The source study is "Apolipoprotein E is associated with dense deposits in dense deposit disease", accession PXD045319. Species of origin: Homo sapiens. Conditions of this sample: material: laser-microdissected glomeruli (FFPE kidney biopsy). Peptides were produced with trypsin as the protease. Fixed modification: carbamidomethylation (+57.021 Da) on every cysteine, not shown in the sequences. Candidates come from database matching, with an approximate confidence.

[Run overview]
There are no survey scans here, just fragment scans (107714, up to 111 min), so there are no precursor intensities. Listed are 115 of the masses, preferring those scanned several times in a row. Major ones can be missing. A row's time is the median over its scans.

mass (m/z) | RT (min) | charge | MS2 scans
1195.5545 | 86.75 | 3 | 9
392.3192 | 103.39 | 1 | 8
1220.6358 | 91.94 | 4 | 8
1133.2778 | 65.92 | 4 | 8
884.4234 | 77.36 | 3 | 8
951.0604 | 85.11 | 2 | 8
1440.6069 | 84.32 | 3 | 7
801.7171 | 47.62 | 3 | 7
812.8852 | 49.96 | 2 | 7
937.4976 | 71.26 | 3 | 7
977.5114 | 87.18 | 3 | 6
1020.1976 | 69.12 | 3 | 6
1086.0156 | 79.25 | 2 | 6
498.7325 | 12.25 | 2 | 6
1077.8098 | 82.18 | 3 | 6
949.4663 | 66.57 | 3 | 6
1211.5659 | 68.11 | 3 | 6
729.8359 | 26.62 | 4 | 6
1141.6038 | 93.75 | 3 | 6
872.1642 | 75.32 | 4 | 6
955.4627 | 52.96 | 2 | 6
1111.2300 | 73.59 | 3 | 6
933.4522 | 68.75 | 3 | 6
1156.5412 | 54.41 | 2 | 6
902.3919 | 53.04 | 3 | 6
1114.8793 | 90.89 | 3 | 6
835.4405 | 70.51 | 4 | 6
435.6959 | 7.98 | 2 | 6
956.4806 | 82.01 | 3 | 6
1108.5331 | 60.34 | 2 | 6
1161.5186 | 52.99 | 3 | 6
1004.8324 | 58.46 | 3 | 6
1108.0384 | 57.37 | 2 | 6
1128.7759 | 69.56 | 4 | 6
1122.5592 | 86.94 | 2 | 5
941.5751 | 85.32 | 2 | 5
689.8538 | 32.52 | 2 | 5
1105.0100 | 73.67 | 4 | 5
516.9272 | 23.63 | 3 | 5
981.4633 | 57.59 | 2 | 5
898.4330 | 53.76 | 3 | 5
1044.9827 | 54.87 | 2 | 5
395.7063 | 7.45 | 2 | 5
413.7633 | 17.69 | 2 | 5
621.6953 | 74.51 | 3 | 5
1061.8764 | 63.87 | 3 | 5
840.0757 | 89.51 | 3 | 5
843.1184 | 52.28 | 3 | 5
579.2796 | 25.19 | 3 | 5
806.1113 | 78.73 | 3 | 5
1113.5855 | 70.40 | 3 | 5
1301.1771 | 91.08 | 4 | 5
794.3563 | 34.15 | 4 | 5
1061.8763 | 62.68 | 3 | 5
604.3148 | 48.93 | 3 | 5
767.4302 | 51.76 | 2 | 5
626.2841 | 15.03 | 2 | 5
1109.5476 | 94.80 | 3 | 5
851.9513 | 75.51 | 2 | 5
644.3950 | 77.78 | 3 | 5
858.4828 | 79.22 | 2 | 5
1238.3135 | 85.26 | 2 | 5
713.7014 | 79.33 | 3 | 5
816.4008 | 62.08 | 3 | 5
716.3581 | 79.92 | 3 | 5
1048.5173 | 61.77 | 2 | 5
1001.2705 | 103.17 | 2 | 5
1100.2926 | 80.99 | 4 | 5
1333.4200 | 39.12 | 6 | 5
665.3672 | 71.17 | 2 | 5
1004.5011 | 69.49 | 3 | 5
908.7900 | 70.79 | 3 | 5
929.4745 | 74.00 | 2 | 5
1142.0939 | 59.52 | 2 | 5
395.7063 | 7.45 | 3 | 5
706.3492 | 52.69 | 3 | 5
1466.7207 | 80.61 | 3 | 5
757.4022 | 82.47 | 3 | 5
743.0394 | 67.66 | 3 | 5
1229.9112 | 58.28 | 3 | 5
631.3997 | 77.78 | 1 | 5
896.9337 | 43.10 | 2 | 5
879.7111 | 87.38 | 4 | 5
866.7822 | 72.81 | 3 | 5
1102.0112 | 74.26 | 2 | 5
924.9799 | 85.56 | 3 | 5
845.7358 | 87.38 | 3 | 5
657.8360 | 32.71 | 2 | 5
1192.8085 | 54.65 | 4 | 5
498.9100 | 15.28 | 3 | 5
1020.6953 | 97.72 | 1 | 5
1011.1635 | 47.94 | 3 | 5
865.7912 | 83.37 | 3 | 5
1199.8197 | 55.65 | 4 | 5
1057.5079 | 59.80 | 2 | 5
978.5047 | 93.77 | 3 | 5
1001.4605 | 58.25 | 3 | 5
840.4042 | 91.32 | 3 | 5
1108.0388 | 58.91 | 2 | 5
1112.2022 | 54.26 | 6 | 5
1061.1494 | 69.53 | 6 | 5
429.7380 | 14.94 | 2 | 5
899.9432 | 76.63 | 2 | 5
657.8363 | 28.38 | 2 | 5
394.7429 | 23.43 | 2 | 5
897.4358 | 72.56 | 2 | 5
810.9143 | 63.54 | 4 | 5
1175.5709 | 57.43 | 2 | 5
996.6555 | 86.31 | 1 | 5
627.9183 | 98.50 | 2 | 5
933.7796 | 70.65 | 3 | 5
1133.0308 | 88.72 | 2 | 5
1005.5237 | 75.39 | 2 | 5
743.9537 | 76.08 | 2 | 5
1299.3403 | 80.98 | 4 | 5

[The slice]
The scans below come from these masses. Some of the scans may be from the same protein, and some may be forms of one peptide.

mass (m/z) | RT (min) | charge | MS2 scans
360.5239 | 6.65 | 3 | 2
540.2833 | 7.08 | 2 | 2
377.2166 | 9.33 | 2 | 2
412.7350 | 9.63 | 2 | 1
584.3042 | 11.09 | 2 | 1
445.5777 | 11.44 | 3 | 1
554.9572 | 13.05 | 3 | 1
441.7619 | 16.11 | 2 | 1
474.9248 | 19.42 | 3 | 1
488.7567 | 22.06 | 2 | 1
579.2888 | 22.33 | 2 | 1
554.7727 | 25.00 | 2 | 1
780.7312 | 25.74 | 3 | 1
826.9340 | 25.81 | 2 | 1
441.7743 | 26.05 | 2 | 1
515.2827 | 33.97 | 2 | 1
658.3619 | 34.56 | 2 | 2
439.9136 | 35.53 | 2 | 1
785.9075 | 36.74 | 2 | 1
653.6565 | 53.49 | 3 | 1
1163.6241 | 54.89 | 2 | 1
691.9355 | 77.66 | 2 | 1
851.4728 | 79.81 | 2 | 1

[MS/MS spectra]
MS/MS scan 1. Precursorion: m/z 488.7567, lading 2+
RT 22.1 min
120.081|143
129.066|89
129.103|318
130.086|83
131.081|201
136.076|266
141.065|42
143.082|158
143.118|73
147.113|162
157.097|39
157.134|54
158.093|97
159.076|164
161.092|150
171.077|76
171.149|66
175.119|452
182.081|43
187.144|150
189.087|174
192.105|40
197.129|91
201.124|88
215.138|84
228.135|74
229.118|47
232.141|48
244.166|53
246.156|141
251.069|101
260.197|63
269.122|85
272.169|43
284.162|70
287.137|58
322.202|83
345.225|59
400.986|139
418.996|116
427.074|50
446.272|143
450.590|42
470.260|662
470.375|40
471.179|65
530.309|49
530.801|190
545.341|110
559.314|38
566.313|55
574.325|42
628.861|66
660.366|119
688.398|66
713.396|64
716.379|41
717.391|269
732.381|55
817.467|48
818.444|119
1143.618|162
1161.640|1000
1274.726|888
Labelled peaks:
131.081: a2
141.065: b2-18
158.093: y1-17
159.076: b2
175.119: y1
232.141: y2
345.225: y3
545.341: y5
660.366: y6
717.391: y7
818.444: y8
Candidates:
  SATGN(deam)SILGR (confidence 99%)

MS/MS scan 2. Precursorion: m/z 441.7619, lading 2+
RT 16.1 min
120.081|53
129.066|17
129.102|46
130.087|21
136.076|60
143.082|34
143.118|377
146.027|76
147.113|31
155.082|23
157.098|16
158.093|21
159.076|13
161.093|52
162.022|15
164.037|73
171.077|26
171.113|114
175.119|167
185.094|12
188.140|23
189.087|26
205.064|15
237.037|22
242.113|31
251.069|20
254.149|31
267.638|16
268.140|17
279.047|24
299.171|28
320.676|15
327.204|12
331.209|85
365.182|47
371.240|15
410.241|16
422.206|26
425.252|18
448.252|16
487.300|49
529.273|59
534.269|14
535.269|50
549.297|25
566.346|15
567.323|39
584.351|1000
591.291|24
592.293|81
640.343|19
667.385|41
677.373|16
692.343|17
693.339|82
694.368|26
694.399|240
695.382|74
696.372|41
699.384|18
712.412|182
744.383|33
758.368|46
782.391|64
Labelled peaks:
129.102: int GV-28
143.118: a2
157.098: int GV
158.093: y1-17
171.113: b2
175.119: y1
254.149: int PK(fo)
299.171: b3
331.209: y3
410.241: int PK(fo)GV
487.300: y4
567.323: y5-17
584.351: y5
695.382: y6-17
712.412: y6
Candidates:
  GLQPK(fo)GVR (confidence 90%)

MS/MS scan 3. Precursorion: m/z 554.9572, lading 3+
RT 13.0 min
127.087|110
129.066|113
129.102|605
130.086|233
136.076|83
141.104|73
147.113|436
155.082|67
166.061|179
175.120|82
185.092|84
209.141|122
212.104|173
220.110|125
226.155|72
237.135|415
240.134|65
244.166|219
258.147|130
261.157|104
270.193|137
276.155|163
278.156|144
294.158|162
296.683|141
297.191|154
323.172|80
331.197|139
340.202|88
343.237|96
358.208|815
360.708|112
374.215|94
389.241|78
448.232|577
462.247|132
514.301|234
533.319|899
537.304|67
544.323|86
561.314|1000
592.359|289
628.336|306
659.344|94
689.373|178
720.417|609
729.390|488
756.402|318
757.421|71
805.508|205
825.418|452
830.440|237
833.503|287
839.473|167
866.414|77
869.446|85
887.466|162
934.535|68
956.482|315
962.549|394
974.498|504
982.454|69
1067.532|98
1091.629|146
Labelled peaks:
127.087: int GP-28
129.102: y1-18
130.086: y1-17
147.113: y1
155.082: int GP
209.141: a2
212.104: int PN
237.135: b2
261.157: y2
294.158: b3
340.202: y3-18
358.208: y3
448.232: b5
514.301: y4
533.319: a6
561.314: b6
628.336: y5
689.373: b7
729.390: y6
830.440: y7
869.446: y8-18
887.466: y8
956.482: y9-18
974.498: y9
Candidates:
  VHGPGIQSGTTNK(fo)PNK (confidence 90%)

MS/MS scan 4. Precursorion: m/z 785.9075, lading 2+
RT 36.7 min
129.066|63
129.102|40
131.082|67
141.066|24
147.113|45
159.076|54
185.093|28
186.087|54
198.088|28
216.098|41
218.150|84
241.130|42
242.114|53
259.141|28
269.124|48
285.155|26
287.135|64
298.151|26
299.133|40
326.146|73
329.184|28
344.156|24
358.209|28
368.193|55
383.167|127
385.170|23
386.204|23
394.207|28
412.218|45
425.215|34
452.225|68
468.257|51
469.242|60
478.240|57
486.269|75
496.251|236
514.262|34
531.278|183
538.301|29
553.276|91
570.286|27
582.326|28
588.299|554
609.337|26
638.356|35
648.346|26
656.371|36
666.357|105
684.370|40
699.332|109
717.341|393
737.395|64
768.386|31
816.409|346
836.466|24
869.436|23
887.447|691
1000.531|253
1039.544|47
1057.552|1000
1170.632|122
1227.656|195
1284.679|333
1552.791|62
Labelled peaks:
129.066: b2
129.102: y1-18
131.082: int GT-28
141.066: int GT-18
147.113: y1
159.076: int GT
185.093: int PS
186.087: b3
198.088: int GTG-18
216.098: int GTG
218.150: y2
242.114: int GPS
259.141: a4
269.124: b4-18
285.155: int GGLG
287.135: b4
326.146: b5-18
329.184: y3-18
344.156: b5
383.167: b6-18
385.170: int PSEA
486.269: a7
496.251: b7-18
514.262: b7
531.278: y5
553.276: b8-18
570.286: y6-18
588.299: y6
656.371: a9
666.357: b9-18
684.370: b9
699.332: y7-18
717.341: y7
737.395: b10-18
816.409: y8
836.466: b11-18
869.436: y9-18
887.447: y9
1000.531: y10
1039.544: y11-18
1057.552: y11
1170.632: y12
1227.656: y13
1284.679: y14
Candidates:
  GAGTGGLGLAVEGPSEAK (confidence 99%)

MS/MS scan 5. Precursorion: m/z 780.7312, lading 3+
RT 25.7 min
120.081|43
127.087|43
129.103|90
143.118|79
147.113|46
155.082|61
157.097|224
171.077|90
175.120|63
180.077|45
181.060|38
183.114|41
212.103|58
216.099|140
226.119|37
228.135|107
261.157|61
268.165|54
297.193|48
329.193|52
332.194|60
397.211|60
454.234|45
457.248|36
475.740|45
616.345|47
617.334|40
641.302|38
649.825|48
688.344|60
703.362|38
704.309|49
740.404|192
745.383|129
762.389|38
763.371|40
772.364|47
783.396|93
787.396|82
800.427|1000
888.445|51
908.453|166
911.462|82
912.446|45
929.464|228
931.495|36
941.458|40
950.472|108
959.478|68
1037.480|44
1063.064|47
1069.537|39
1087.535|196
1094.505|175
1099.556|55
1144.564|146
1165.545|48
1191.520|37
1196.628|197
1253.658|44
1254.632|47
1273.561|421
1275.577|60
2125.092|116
Labelled peaks: no assignments
Candidates: unidentified

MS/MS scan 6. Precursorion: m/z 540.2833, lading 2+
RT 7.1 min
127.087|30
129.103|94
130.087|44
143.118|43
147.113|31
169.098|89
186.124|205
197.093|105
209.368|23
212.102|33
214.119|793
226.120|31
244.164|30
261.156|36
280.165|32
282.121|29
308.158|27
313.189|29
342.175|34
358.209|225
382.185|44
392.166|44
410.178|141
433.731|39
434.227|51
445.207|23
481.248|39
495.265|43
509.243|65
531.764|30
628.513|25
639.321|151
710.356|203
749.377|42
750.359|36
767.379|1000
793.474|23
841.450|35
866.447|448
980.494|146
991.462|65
Labelled peaks:
129.103: y1-18
130.087: y1-17
147.113: y1
186.124: a2
197.093: b2-17
212.102: int PN
214.119: b2
261.156: y2
282.121: int GSH
313.189: b3
342.175: int NVGA
358.209: y3
433.731: y9^2+
481.248: b6-17
495.265: y4
531.764: precursor-17^2+
639.321: y6
710.356: y7
749.377: y8-18
750.359: y8-17
767.379: y8
866.447: y9
980.494: y10
Candidates:
  VNVGAGSHPNK (confidence 99%)

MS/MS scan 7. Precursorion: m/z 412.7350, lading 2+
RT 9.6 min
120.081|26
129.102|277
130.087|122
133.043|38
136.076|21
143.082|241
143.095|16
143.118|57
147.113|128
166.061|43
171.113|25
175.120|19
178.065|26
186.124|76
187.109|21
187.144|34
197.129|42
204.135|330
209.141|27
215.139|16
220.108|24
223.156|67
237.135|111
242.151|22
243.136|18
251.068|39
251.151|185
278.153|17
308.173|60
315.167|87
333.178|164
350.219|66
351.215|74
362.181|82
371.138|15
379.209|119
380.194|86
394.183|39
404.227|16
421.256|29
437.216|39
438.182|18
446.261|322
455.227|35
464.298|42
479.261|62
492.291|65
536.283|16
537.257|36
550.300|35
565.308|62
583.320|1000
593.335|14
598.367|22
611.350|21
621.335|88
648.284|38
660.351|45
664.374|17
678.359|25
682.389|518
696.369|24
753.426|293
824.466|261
Labelled peaks:
129.102: y1-18
130.087: y1-17
143.082: b2
143.118: int AV-28
147.113: y1
171.113: int AV
186.124: y2-18
187.109: y2-17
204.135: y2
209.141: int VH-28
215.139: int LE-28
223.156: int HL-28
237.135: int VH
242.151: b3
243.136: int LE
251.151: int HL
308.173: int AVH
315.167: y3-18
333.178: y3
350.219: int VHL
351.215: a4
362.181: int HLE-18
379.209: b4
380.194: int HLE
421.256: int AVHL
437.216: int HLEG
446.261: y4
464.298: a5
479.261: int VHLE
492.291: b5
565.308: y5-18
583.320: y5
621.335: b6
660.351: b7-18
664.374: y6-18
678.359: b7
682.389: y6
753.426: y7
824.466: precursor
Candidates:
  AAVHLEGK (confidence 99%)

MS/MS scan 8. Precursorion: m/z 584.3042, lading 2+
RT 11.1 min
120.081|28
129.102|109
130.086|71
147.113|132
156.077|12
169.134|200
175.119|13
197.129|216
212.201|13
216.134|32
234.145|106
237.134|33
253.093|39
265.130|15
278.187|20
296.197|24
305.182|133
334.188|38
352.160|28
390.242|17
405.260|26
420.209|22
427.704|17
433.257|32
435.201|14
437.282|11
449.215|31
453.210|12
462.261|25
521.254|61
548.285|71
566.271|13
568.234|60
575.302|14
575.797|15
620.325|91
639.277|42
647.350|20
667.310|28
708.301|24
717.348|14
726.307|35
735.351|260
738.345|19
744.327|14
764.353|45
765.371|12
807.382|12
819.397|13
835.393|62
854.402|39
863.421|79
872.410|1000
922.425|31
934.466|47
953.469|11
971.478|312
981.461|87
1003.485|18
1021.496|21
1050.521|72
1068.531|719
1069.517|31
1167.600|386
Labelled peaks:
129.102: y1-18
130.086: y1-17
147.113: y1
169.134: a2
197.129: b2
216.134: y2-18
234.145: y2
237.134: int VH
253.093: int HD
278.187: b3-18
296.197: b3
305.182: y3
334.188: int PVH
352.160: int VHD
405.260: a4
420.209: y4
427.704: y8-18^2+
433.257: b4
449.215: int PVHD
453.210: int HDVT
521.254: y5
548.285: b5
575.302: precursor-18^2+
620.325: y6
647.350: b6
717.348: y7-18
735.351: y7
854.402: y8-18
863.421: b8
872.410: y8
934.466: b9
953.469: y9-18
971.478: y9
1003.485: b10-18
1021.496: b10
1050.521: y10-18
1068.531: y10
1167.600: precursor
Candidates:
  VPVHDVTDASK (confidence 99%)

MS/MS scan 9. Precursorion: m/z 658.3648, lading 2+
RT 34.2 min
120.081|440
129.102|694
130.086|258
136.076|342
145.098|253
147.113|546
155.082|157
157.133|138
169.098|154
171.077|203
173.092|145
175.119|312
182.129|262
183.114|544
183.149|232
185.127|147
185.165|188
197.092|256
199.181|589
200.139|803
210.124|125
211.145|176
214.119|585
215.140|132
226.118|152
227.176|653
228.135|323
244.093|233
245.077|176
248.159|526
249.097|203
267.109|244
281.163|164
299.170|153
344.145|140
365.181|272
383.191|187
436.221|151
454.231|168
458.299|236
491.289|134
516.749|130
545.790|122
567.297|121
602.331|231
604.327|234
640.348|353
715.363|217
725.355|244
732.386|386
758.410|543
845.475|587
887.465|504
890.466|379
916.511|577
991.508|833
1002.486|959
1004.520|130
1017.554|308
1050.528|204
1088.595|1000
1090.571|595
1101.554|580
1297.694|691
Labelled peaks:
129.102: y1-18
130.086: y1-17
147.113: y1
200.139: a2
210.124: b2-18
228.135: b2
248.159: y2
281.163: b3-18
299.170: b3
383.191: b4-17
454.231: b5-17
604.327: y5
715.363: y6-17
732.386: y6
845.475: y7
916.511: y8
1017.554: y9
1088.595: y10
Candidates:
  QVATALQNLQ(deam)TK (confidence 55%)
  QVATALQN(deam)LQTK (confidence 40%)

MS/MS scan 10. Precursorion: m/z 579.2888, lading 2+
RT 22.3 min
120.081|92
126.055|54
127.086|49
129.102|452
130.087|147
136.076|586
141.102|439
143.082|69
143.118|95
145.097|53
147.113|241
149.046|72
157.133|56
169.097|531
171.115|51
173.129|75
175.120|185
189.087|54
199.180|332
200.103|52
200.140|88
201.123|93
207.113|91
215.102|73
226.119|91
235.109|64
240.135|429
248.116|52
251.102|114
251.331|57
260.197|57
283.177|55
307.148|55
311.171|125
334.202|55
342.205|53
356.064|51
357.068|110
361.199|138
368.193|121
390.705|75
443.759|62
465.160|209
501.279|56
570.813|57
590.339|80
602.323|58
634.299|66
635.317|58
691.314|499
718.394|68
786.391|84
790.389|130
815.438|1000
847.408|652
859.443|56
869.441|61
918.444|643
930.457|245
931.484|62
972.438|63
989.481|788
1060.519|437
Labelled peaks:
141.102: a2
143.082: int AA
169.097: b2
175.120: y1
200.103: int AAG
240.135: b3
283.177: a4
311.171: b4
361.199: y2
368.193: b5
634.299: y5
691.314: y6
790.389: y7
847.408: y8
918.444: y9
989.481: y10
1060.519: y11
Candidates:
  PAAAGVGSGEWR (confidence 99%)

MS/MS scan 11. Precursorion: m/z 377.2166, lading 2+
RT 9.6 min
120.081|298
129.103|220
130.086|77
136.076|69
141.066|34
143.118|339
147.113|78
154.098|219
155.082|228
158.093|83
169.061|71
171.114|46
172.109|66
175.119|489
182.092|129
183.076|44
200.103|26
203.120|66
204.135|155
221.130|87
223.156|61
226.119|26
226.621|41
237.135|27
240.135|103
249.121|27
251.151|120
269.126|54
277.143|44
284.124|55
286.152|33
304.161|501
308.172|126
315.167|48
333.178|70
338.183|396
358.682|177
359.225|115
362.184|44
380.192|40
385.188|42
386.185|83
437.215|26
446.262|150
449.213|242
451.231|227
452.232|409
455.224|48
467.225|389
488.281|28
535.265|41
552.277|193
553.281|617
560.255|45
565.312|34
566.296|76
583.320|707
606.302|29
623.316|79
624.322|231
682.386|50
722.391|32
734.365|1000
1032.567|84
Relative to scan 7, this peptide measures about 71.04 Da lighter. The peaks in common include that scan's y1, y2, y3, y4, y5 and y6. Moved by the same mass: that scan's b3 to 171.114 (b2 here), b4 to 308.172 (b3 here).
Labelled peaks:
129.103: y1-18
130.086: y1-17
143.118: a2
147.113: y1
171.114: b2
204.135: y2
304.161: b6^2+
308.172: b3
315.167: y3-18
333.178: y3
362.184: int HLE-18
380.192: int HLE
437.215: int HLEG
446.262: y4
565.312: y5-18
566.296: y5-17
583.320: y5
682.386: y6
Candidates:
  AVHLEGK (confidence 99%)

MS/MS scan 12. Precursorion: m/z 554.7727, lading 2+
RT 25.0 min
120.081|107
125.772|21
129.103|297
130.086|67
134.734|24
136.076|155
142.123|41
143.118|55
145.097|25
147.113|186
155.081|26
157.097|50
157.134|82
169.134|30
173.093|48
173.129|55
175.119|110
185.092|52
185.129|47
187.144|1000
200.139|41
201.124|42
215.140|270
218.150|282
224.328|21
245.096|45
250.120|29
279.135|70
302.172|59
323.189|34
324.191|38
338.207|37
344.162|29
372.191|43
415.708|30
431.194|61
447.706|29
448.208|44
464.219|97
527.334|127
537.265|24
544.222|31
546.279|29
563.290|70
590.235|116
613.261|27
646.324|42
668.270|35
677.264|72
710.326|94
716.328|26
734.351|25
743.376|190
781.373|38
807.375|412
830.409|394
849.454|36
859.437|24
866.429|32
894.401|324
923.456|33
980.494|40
Labelled peaks:
129.103: y1-18
130.086: y1-17
147.113: y1
157.097: int SP-28
185.092: int SP
187.144: a2
200.139: y2-18
201.124: y2-17
215.140: b2
218.150: y2
245.096: int PM(ox)
302.172: b3
344.162: int PM(ox)V
415.708: y8-64^2+
431.194: int SPM(ox)V
447.706: y8^2+
464.219: y4
563.290: y5
590.235: int PM(ox)VMD
646.324: y6-64
710.326: y6
743.376: y7-64
807.375: y7
830.409: y8-64
894.401: y8
Candidates:
  TISPM(ox)VMDAK (confidence 99%)

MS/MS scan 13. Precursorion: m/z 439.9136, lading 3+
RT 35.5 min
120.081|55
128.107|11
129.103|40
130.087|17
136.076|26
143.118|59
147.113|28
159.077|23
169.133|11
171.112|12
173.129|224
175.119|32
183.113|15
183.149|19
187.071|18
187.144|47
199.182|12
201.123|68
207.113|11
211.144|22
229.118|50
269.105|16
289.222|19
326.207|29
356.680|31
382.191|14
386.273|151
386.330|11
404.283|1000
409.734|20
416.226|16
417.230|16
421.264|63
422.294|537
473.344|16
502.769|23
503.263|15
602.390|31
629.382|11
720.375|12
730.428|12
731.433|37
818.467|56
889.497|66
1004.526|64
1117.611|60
Labelled peaks:
129.103: y1-18
130.087: y1-17
147.113: y1
173.129: a2
183.113: b2-18
201.123: b2
289.222: y2
409.734: y7^2+
473.344: y4
502.769: y9^2+
602.390: y5
731.433: y6
818.467: y7
889.497: y8
1004.526: y9
1117.611: y10
Candidates:
  SLLDASEEAIK(me)K (confidence 90%)

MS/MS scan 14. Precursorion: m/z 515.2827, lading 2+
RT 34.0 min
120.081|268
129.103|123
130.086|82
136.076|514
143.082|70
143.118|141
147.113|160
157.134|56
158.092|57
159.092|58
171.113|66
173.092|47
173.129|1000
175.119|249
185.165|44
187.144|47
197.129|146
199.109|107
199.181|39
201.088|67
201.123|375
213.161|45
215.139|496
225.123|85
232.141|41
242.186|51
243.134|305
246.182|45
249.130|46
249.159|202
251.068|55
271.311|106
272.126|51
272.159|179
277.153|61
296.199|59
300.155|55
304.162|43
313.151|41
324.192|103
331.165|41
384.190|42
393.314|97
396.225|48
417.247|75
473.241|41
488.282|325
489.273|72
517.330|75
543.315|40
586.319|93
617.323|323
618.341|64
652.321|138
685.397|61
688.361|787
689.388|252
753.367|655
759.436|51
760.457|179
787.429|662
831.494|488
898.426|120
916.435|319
Labelled peaks:
158.092: y1-17
175.119: y1
215.139: a2
225.123: b2-18
243.134: b2
272.126: int AEA
300.155: int VAE
304.162: y2
324.192: b3-18
417.247: y3
488.282: y4
617.323: y5
688.361: y6
787.429: y7
Candidates:
  ELVAEALER (confidence 99%)

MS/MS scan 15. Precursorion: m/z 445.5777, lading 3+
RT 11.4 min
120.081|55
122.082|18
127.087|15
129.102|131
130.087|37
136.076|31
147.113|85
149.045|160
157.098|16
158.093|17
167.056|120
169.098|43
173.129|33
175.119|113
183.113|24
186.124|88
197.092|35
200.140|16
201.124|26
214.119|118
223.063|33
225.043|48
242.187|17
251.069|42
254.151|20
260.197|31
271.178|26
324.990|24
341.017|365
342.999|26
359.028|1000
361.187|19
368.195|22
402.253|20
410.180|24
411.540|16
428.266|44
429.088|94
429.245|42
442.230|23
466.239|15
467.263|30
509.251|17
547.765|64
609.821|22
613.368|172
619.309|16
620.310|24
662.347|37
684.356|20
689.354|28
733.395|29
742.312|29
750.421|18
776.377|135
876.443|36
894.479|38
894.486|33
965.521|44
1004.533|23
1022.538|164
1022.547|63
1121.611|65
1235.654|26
Against scan 6, this peptide measures about 255.16 Da heavier. The peaks in common include scan 6's b2 and y1. Moved by the same mass: scan 6's y3 to 613.368 (y5 here), y4 to 750.421 (y6 here), y6 to 894.479 (y8 here), y7 to 965.521 (y9 here), y8 to 1022.538 (y10 here).
Labelled peaks:
129.102: y1-18
130.087: y1-17
147.113: y1
186.124: a2
197.092: b2-17
214.119: b2
368.195: int PNK(fo)
467.263: int PNK(fo)V
609.821: y12-17^2+
613.368: y5
733.395: y6-17
750.421: y6
894.479: y8
965.521: y9
1004.533: y10-18
1022.538: y10
1121.611: y11
1235.654: y12
Candidates:
  VNVGAGSHPNK(fo)VK (confidence 90%)

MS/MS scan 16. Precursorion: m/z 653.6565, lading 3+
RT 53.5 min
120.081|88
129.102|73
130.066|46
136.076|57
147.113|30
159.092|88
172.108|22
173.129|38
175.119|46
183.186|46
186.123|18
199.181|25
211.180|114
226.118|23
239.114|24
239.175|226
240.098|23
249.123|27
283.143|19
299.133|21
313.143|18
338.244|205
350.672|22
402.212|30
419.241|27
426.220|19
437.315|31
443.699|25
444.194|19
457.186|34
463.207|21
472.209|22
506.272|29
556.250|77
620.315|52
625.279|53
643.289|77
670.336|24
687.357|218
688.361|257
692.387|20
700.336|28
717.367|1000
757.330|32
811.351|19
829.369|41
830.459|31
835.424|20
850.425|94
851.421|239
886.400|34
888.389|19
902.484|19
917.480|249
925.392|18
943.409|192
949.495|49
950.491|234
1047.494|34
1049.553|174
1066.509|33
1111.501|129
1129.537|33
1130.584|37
Labelled peaks:
120.081: imm F
159.092: imm W
175.119: y1
239.114: b2
299.133: int PNS
313.143: b6-18^2+
350.672: y6-17^2+
402.212: y3-17
419.241: y3
443.699: b8^2+
457.186: b4
463.207: b9-18^2+
472.209: b9^2+
506.272: y4
556.250: b5
620.315: y5
625.279: b6-18
643.289: b6
670.336: b13^2+
700.336: y6-17
717.367: y6
811.351: b7-18
829.369: b7
830.459: y7
886.400: b8
917.480: y8
925.392: b9-18
943.409: b9
1111.501: b11-18
1130.584: y11
Candidates:
  HTAM(ox)VSWGGVSIPNSPFR (confidence 99%)

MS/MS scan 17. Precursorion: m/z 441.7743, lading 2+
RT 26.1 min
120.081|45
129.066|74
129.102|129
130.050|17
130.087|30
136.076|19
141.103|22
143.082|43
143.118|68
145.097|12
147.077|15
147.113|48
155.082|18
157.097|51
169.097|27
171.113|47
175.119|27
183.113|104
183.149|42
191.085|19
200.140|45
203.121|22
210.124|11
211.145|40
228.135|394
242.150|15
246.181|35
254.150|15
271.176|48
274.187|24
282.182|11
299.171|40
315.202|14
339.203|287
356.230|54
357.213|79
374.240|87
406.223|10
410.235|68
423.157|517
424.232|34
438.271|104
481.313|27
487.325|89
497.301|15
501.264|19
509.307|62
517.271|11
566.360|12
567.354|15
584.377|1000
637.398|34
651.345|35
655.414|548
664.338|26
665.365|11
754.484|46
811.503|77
Labelled peaks:
129.066: b2
129.102: y1-18
130.087: y1-17
141.103: int AP-28
143.118: int VA-28
147.113: y1
157.097: int GV
169.097: int AP
171.113: int VA
183.149: int PL-28
200.140: a3
210.124: b3-18
211.145: int PL
228.135: b3
242.150: int LQ
246.181: y2
271.176: a4
282.182: int APL
299.171: b4
339.203: int PLQ
356.230: y3-18
357.213: y3-17
374.240: y3
438.271: int PLQV
481.313: a6
487.325: y4
509.307: b6
567.354: y5-17
584.377: y5
655.414: y6
754.484: y7
811.503: y8
Candidates:
  AGVAPLQVK (confidence 99%)

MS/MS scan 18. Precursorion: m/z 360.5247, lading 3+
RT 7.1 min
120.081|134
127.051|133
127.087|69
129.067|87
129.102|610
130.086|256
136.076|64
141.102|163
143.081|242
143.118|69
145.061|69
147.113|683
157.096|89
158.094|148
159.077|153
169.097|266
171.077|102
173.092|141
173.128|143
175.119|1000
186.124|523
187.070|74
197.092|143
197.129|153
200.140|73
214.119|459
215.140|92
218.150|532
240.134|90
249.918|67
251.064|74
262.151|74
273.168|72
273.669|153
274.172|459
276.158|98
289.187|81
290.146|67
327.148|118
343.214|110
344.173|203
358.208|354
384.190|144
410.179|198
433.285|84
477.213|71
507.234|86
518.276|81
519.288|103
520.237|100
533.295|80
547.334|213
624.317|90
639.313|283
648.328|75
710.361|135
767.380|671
Same neutral mass as scan 6, in a different charge state and at about the same time. The peaks in common include that scan's b2, y1, y3, y7 and y8.
Labelled peaks:
129.102: y1-18
130.086: y1-17
147.113: y1
186.124: a2
197.092: b2-17
214.119: b2
358.208: y3
384.190: y8^2+
710.361: y7
767.380: y8
Candidates:
  VNVGAGSHPNK (confidence 99%)

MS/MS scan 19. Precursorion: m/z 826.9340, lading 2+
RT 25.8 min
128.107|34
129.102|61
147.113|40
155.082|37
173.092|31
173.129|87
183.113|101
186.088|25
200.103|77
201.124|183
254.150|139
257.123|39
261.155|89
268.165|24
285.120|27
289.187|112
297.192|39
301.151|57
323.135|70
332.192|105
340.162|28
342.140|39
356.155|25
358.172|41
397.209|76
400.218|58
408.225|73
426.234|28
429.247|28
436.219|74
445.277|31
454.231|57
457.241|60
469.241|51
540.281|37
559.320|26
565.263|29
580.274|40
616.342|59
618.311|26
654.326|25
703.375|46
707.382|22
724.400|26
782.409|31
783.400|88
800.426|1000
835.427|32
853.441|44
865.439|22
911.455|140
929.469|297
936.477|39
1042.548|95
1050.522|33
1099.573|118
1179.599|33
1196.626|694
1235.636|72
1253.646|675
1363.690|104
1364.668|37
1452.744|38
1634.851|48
Labelled peaks:
129.102: y1-18
147.113: y1
155.082: int GP
173.092: int TA
173.129: a2
183.113: b2-18
186.088: int QG
200.103: int AQ
201.124: b2
254.150: b3-18
257.123: int AQG
261.155: y2
268.165: int PGL
301.151: int TAQ
332.192: y3
340.162: int QGPG
356.155: int PSGN
358.172: int TAQG
397.209: int PGLE
400.218: b4
429.247: a5
445.277: y4
457.241: b5
469.241: int PSGNI
540.281: int PSGNIA
559.320: y5
616.342: y6
703.375: y7
724.400: b8
782.409: y8-18
783.400: y8-17
800.426: y8
835.427: b9-18
853.441: b9
911.455: y9-18
929.469: y9
1042.548: y10
1099.573: y11
1179.599: y12-17
1196.626: y12
1235.636: y13-18
1253.646: y13
1363.690: y14-18
1364.668: y14-17
1452.744: y15
Candidates:
  VTAQGPGLEPSGNIANK (confidence 99%)

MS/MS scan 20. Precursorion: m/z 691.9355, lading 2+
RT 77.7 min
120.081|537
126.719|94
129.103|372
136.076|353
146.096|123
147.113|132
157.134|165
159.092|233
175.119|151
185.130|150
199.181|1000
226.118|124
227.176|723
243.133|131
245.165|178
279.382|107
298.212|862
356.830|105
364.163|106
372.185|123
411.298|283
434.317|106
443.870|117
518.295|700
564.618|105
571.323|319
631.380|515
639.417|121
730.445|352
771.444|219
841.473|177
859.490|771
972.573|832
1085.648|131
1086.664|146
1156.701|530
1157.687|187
Labelled peaks:
129.103: y1-18
147.113: y1
157.134: int IA-28
185.130: int IA
199.181: a2
227.176: b2
243.133: int LE
298.212: b3
372.185: int SQK(fo)
411.298: b4
518.295: y4
631.380: y5
730.445: y6
841.473: y7-18
859.490: y7
972.573: y8
1085.648: y9
1156.701: y10
Candidates:
  LIALLEVLSQK(fo)K (confidence 85%)
  something else (confidence 15%)

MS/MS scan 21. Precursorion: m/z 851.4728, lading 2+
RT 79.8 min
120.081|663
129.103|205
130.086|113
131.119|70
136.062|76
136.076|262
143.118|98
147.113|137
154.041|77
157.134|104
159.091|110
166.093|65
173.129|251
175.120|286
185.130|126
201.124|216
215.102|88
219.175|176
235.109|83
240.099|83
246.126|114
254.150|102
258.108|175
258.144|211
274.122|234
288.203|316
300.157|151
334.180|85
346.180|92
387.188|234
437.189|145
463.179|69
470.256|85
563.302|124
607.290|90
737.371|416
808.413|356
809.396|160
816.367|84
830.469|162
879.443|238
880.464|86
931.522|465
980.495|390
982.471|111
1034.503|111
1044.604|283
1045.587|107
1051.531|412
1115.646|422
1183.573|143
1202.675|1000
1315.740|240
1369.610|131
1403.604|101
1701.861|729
Labelled peaks:
173.129: a2
175.120: y1
201.124: b2
258.144: b3
288.203: y2
300.157: int LGE
387.188: b4
830.469: y7
931.522: y8
1044.604: y9
1115.646: y10
1202.675: y11
Candidates:
  SLGEISALTSK(fo)LADLR (confidence 85%)
  something else (confidence 15%)

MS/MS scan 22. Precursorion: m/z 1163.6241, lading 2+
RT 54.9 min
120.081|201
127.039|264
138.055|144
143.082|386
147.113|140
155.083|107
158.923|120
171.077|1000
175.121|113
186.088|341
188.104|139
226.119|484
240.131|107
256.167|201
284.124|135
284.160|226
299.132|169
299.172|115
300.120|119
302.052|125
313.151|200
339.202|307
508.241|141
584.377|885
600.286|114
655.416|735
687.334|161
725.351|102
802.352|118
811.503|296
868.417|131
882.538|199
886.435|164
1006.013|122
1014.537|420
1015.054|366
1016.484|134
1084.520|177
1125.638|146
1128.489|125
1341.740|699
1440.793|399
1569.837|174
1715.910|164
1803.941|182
Labelled peaks:
120.081: imm F
147.113: y1
186.088: b2
226.119: int PQ
299.172: b3
313.151: int PQS
339.202: int LPQ
584.377: y5
655.416: y6
811.503: y8
868.417: b8-18
882.538: y9
886.435: b8
1006.013: y19-17^2+
1014.537: y19^2+
1341.740: y13
1440.793: y14
1715.910: y16
Candidates:
  ANLPQSFQVDTSK(fo)AGVAPLQVK (confidence 40%)
  something else (confidence 60%)

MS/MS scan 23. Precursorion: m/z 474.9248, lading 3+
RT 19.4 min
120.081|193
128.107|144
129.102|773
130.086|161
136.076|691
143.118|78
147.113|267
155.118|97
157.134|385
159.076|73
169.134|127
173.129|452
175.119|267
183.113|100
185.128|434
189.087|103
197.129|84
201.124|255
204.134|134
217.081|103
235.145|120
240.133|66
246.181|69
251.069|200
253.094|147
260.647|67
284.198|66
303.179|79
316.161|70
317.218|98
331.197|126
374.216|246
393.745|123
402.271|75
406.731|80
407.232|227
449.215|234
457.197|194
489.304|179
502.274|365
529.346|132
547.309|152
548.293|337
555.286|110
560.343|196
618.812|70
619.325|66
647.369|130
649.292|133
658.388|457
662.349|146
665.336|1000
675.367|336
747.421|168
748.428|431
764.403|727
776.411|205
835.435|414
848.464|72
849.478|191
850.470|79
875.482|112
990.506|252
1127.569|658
Against scan 8, this peptide measures about 255.16 Da heavier. Recurring here: that scan's b2 and y1. Shifted by that mass: that scan's y2 to 489.304 (y4 here), y3 to 560.343 (y5 here), y4 to 675.367 (y6 here), y5 to 776.411 (y7 here), y6 to 875.482 (y8 here).
Labelled peaks:
129.102: y1-18
130.086: y1-17
147.113: y1
169.134: a2
197.129: b2
246.181: y2
402.271: y3
449.215: int PVHD
489.304: y4
555.286: y10-18^2+
560.343: y5
662.349: y12^2+
675.367: y6
776.411: y7
875.482: y8
990.506: y9
1127.569: y10
Candidates:
  VPVHDVTDASK(fo)VK (confidence 90%)

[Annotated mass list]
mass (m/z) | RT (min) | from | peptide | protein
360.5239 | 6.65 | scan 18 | VNVGAGSHPNK | FLNA
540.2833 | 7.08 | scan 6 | VNVGAGSHPNK | FLNA
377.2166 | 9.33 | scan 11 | AVHLEGK | VCL
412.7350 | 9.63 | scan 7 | AAVHLEGK | VCL
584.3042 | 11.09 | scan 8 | VPVHDVTDASK | FLNA
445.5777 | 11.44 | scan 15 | VNVGAGSHPNK(fo)VK | FLNA
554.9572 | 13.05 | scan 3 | VHGPGIQSGTTNK(fo)PNK | FLNA
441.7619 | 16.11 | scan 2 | GLQPK(fo)GVR | FLNA (or a close relative)
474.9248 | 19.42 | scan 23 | VPVHDVTDASK(fo)VK | FLNA
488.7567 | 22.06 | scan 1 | SATGN(deam)SILGR | GIMAP4 (or a close relative)
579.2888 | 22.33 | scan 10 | PAAAGVGSGEWR | RASIP1
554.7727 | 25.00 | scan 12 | TISPM(ox)VMDAK | VCL
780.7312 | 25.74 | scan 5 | unknown | -
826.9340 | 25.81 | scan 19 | VTAQGPGLEPSGNIANK | FLNA
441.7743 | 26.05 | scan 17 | AGVAPLQVK | FLNA
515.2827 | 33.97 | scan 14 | ELVAEALER | RASIP1
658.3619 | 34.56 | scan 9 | QVATALQNLQ(deam)TK (site uncertain) | VCL
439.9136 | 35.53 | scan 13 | SLLDASEEAIK(me)K | VCL
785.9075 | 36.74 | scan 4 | GAGTGGLGLAVEGPSEAK | FLNA
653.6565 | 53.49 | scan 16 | HTAM(ox)VSWGGVSIPNSPFR | FLNA
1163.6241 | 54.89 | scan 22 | ANLPQSFQVDTSK(fo)AGVAPLQVK (only a guess) | FLNA, if the peptide is right
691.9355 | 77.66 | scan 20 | LIALLEVLSQK(fo)K | FLNA
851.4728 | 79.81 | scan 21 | SLGEISALTSK(fo)LADLR | VCL

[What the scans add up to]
- Scans 2, 3, 4, 6, 8, 15, 16, 17, 18, 19, 20 and 23: 11 peptides of Filamin-A (FLNA, P21333). These scans cover residues 77-88, 384-400, 489-496, 743-773, 1360-1375, 1382-1399, 1440-1452 and 1478-1486 of its 2647 residues. 1 of the peptides could also come from a close relative. Scan 22 may belong here too.
- Scans 7, 9, 11, 12, 13 and 21: 6 peptides of Vinculin (VCL, P18206). These scans cover residues 434-449, 465-476, 489-496, 721-732 and 793-802 of its 1134 residues.
- Scans 10 and 14: 2 peptides of Ras-interacting protein 1 (RASIP1, Q5U651). These scans cover residues 174-182 and 211-222 of its 963 residues.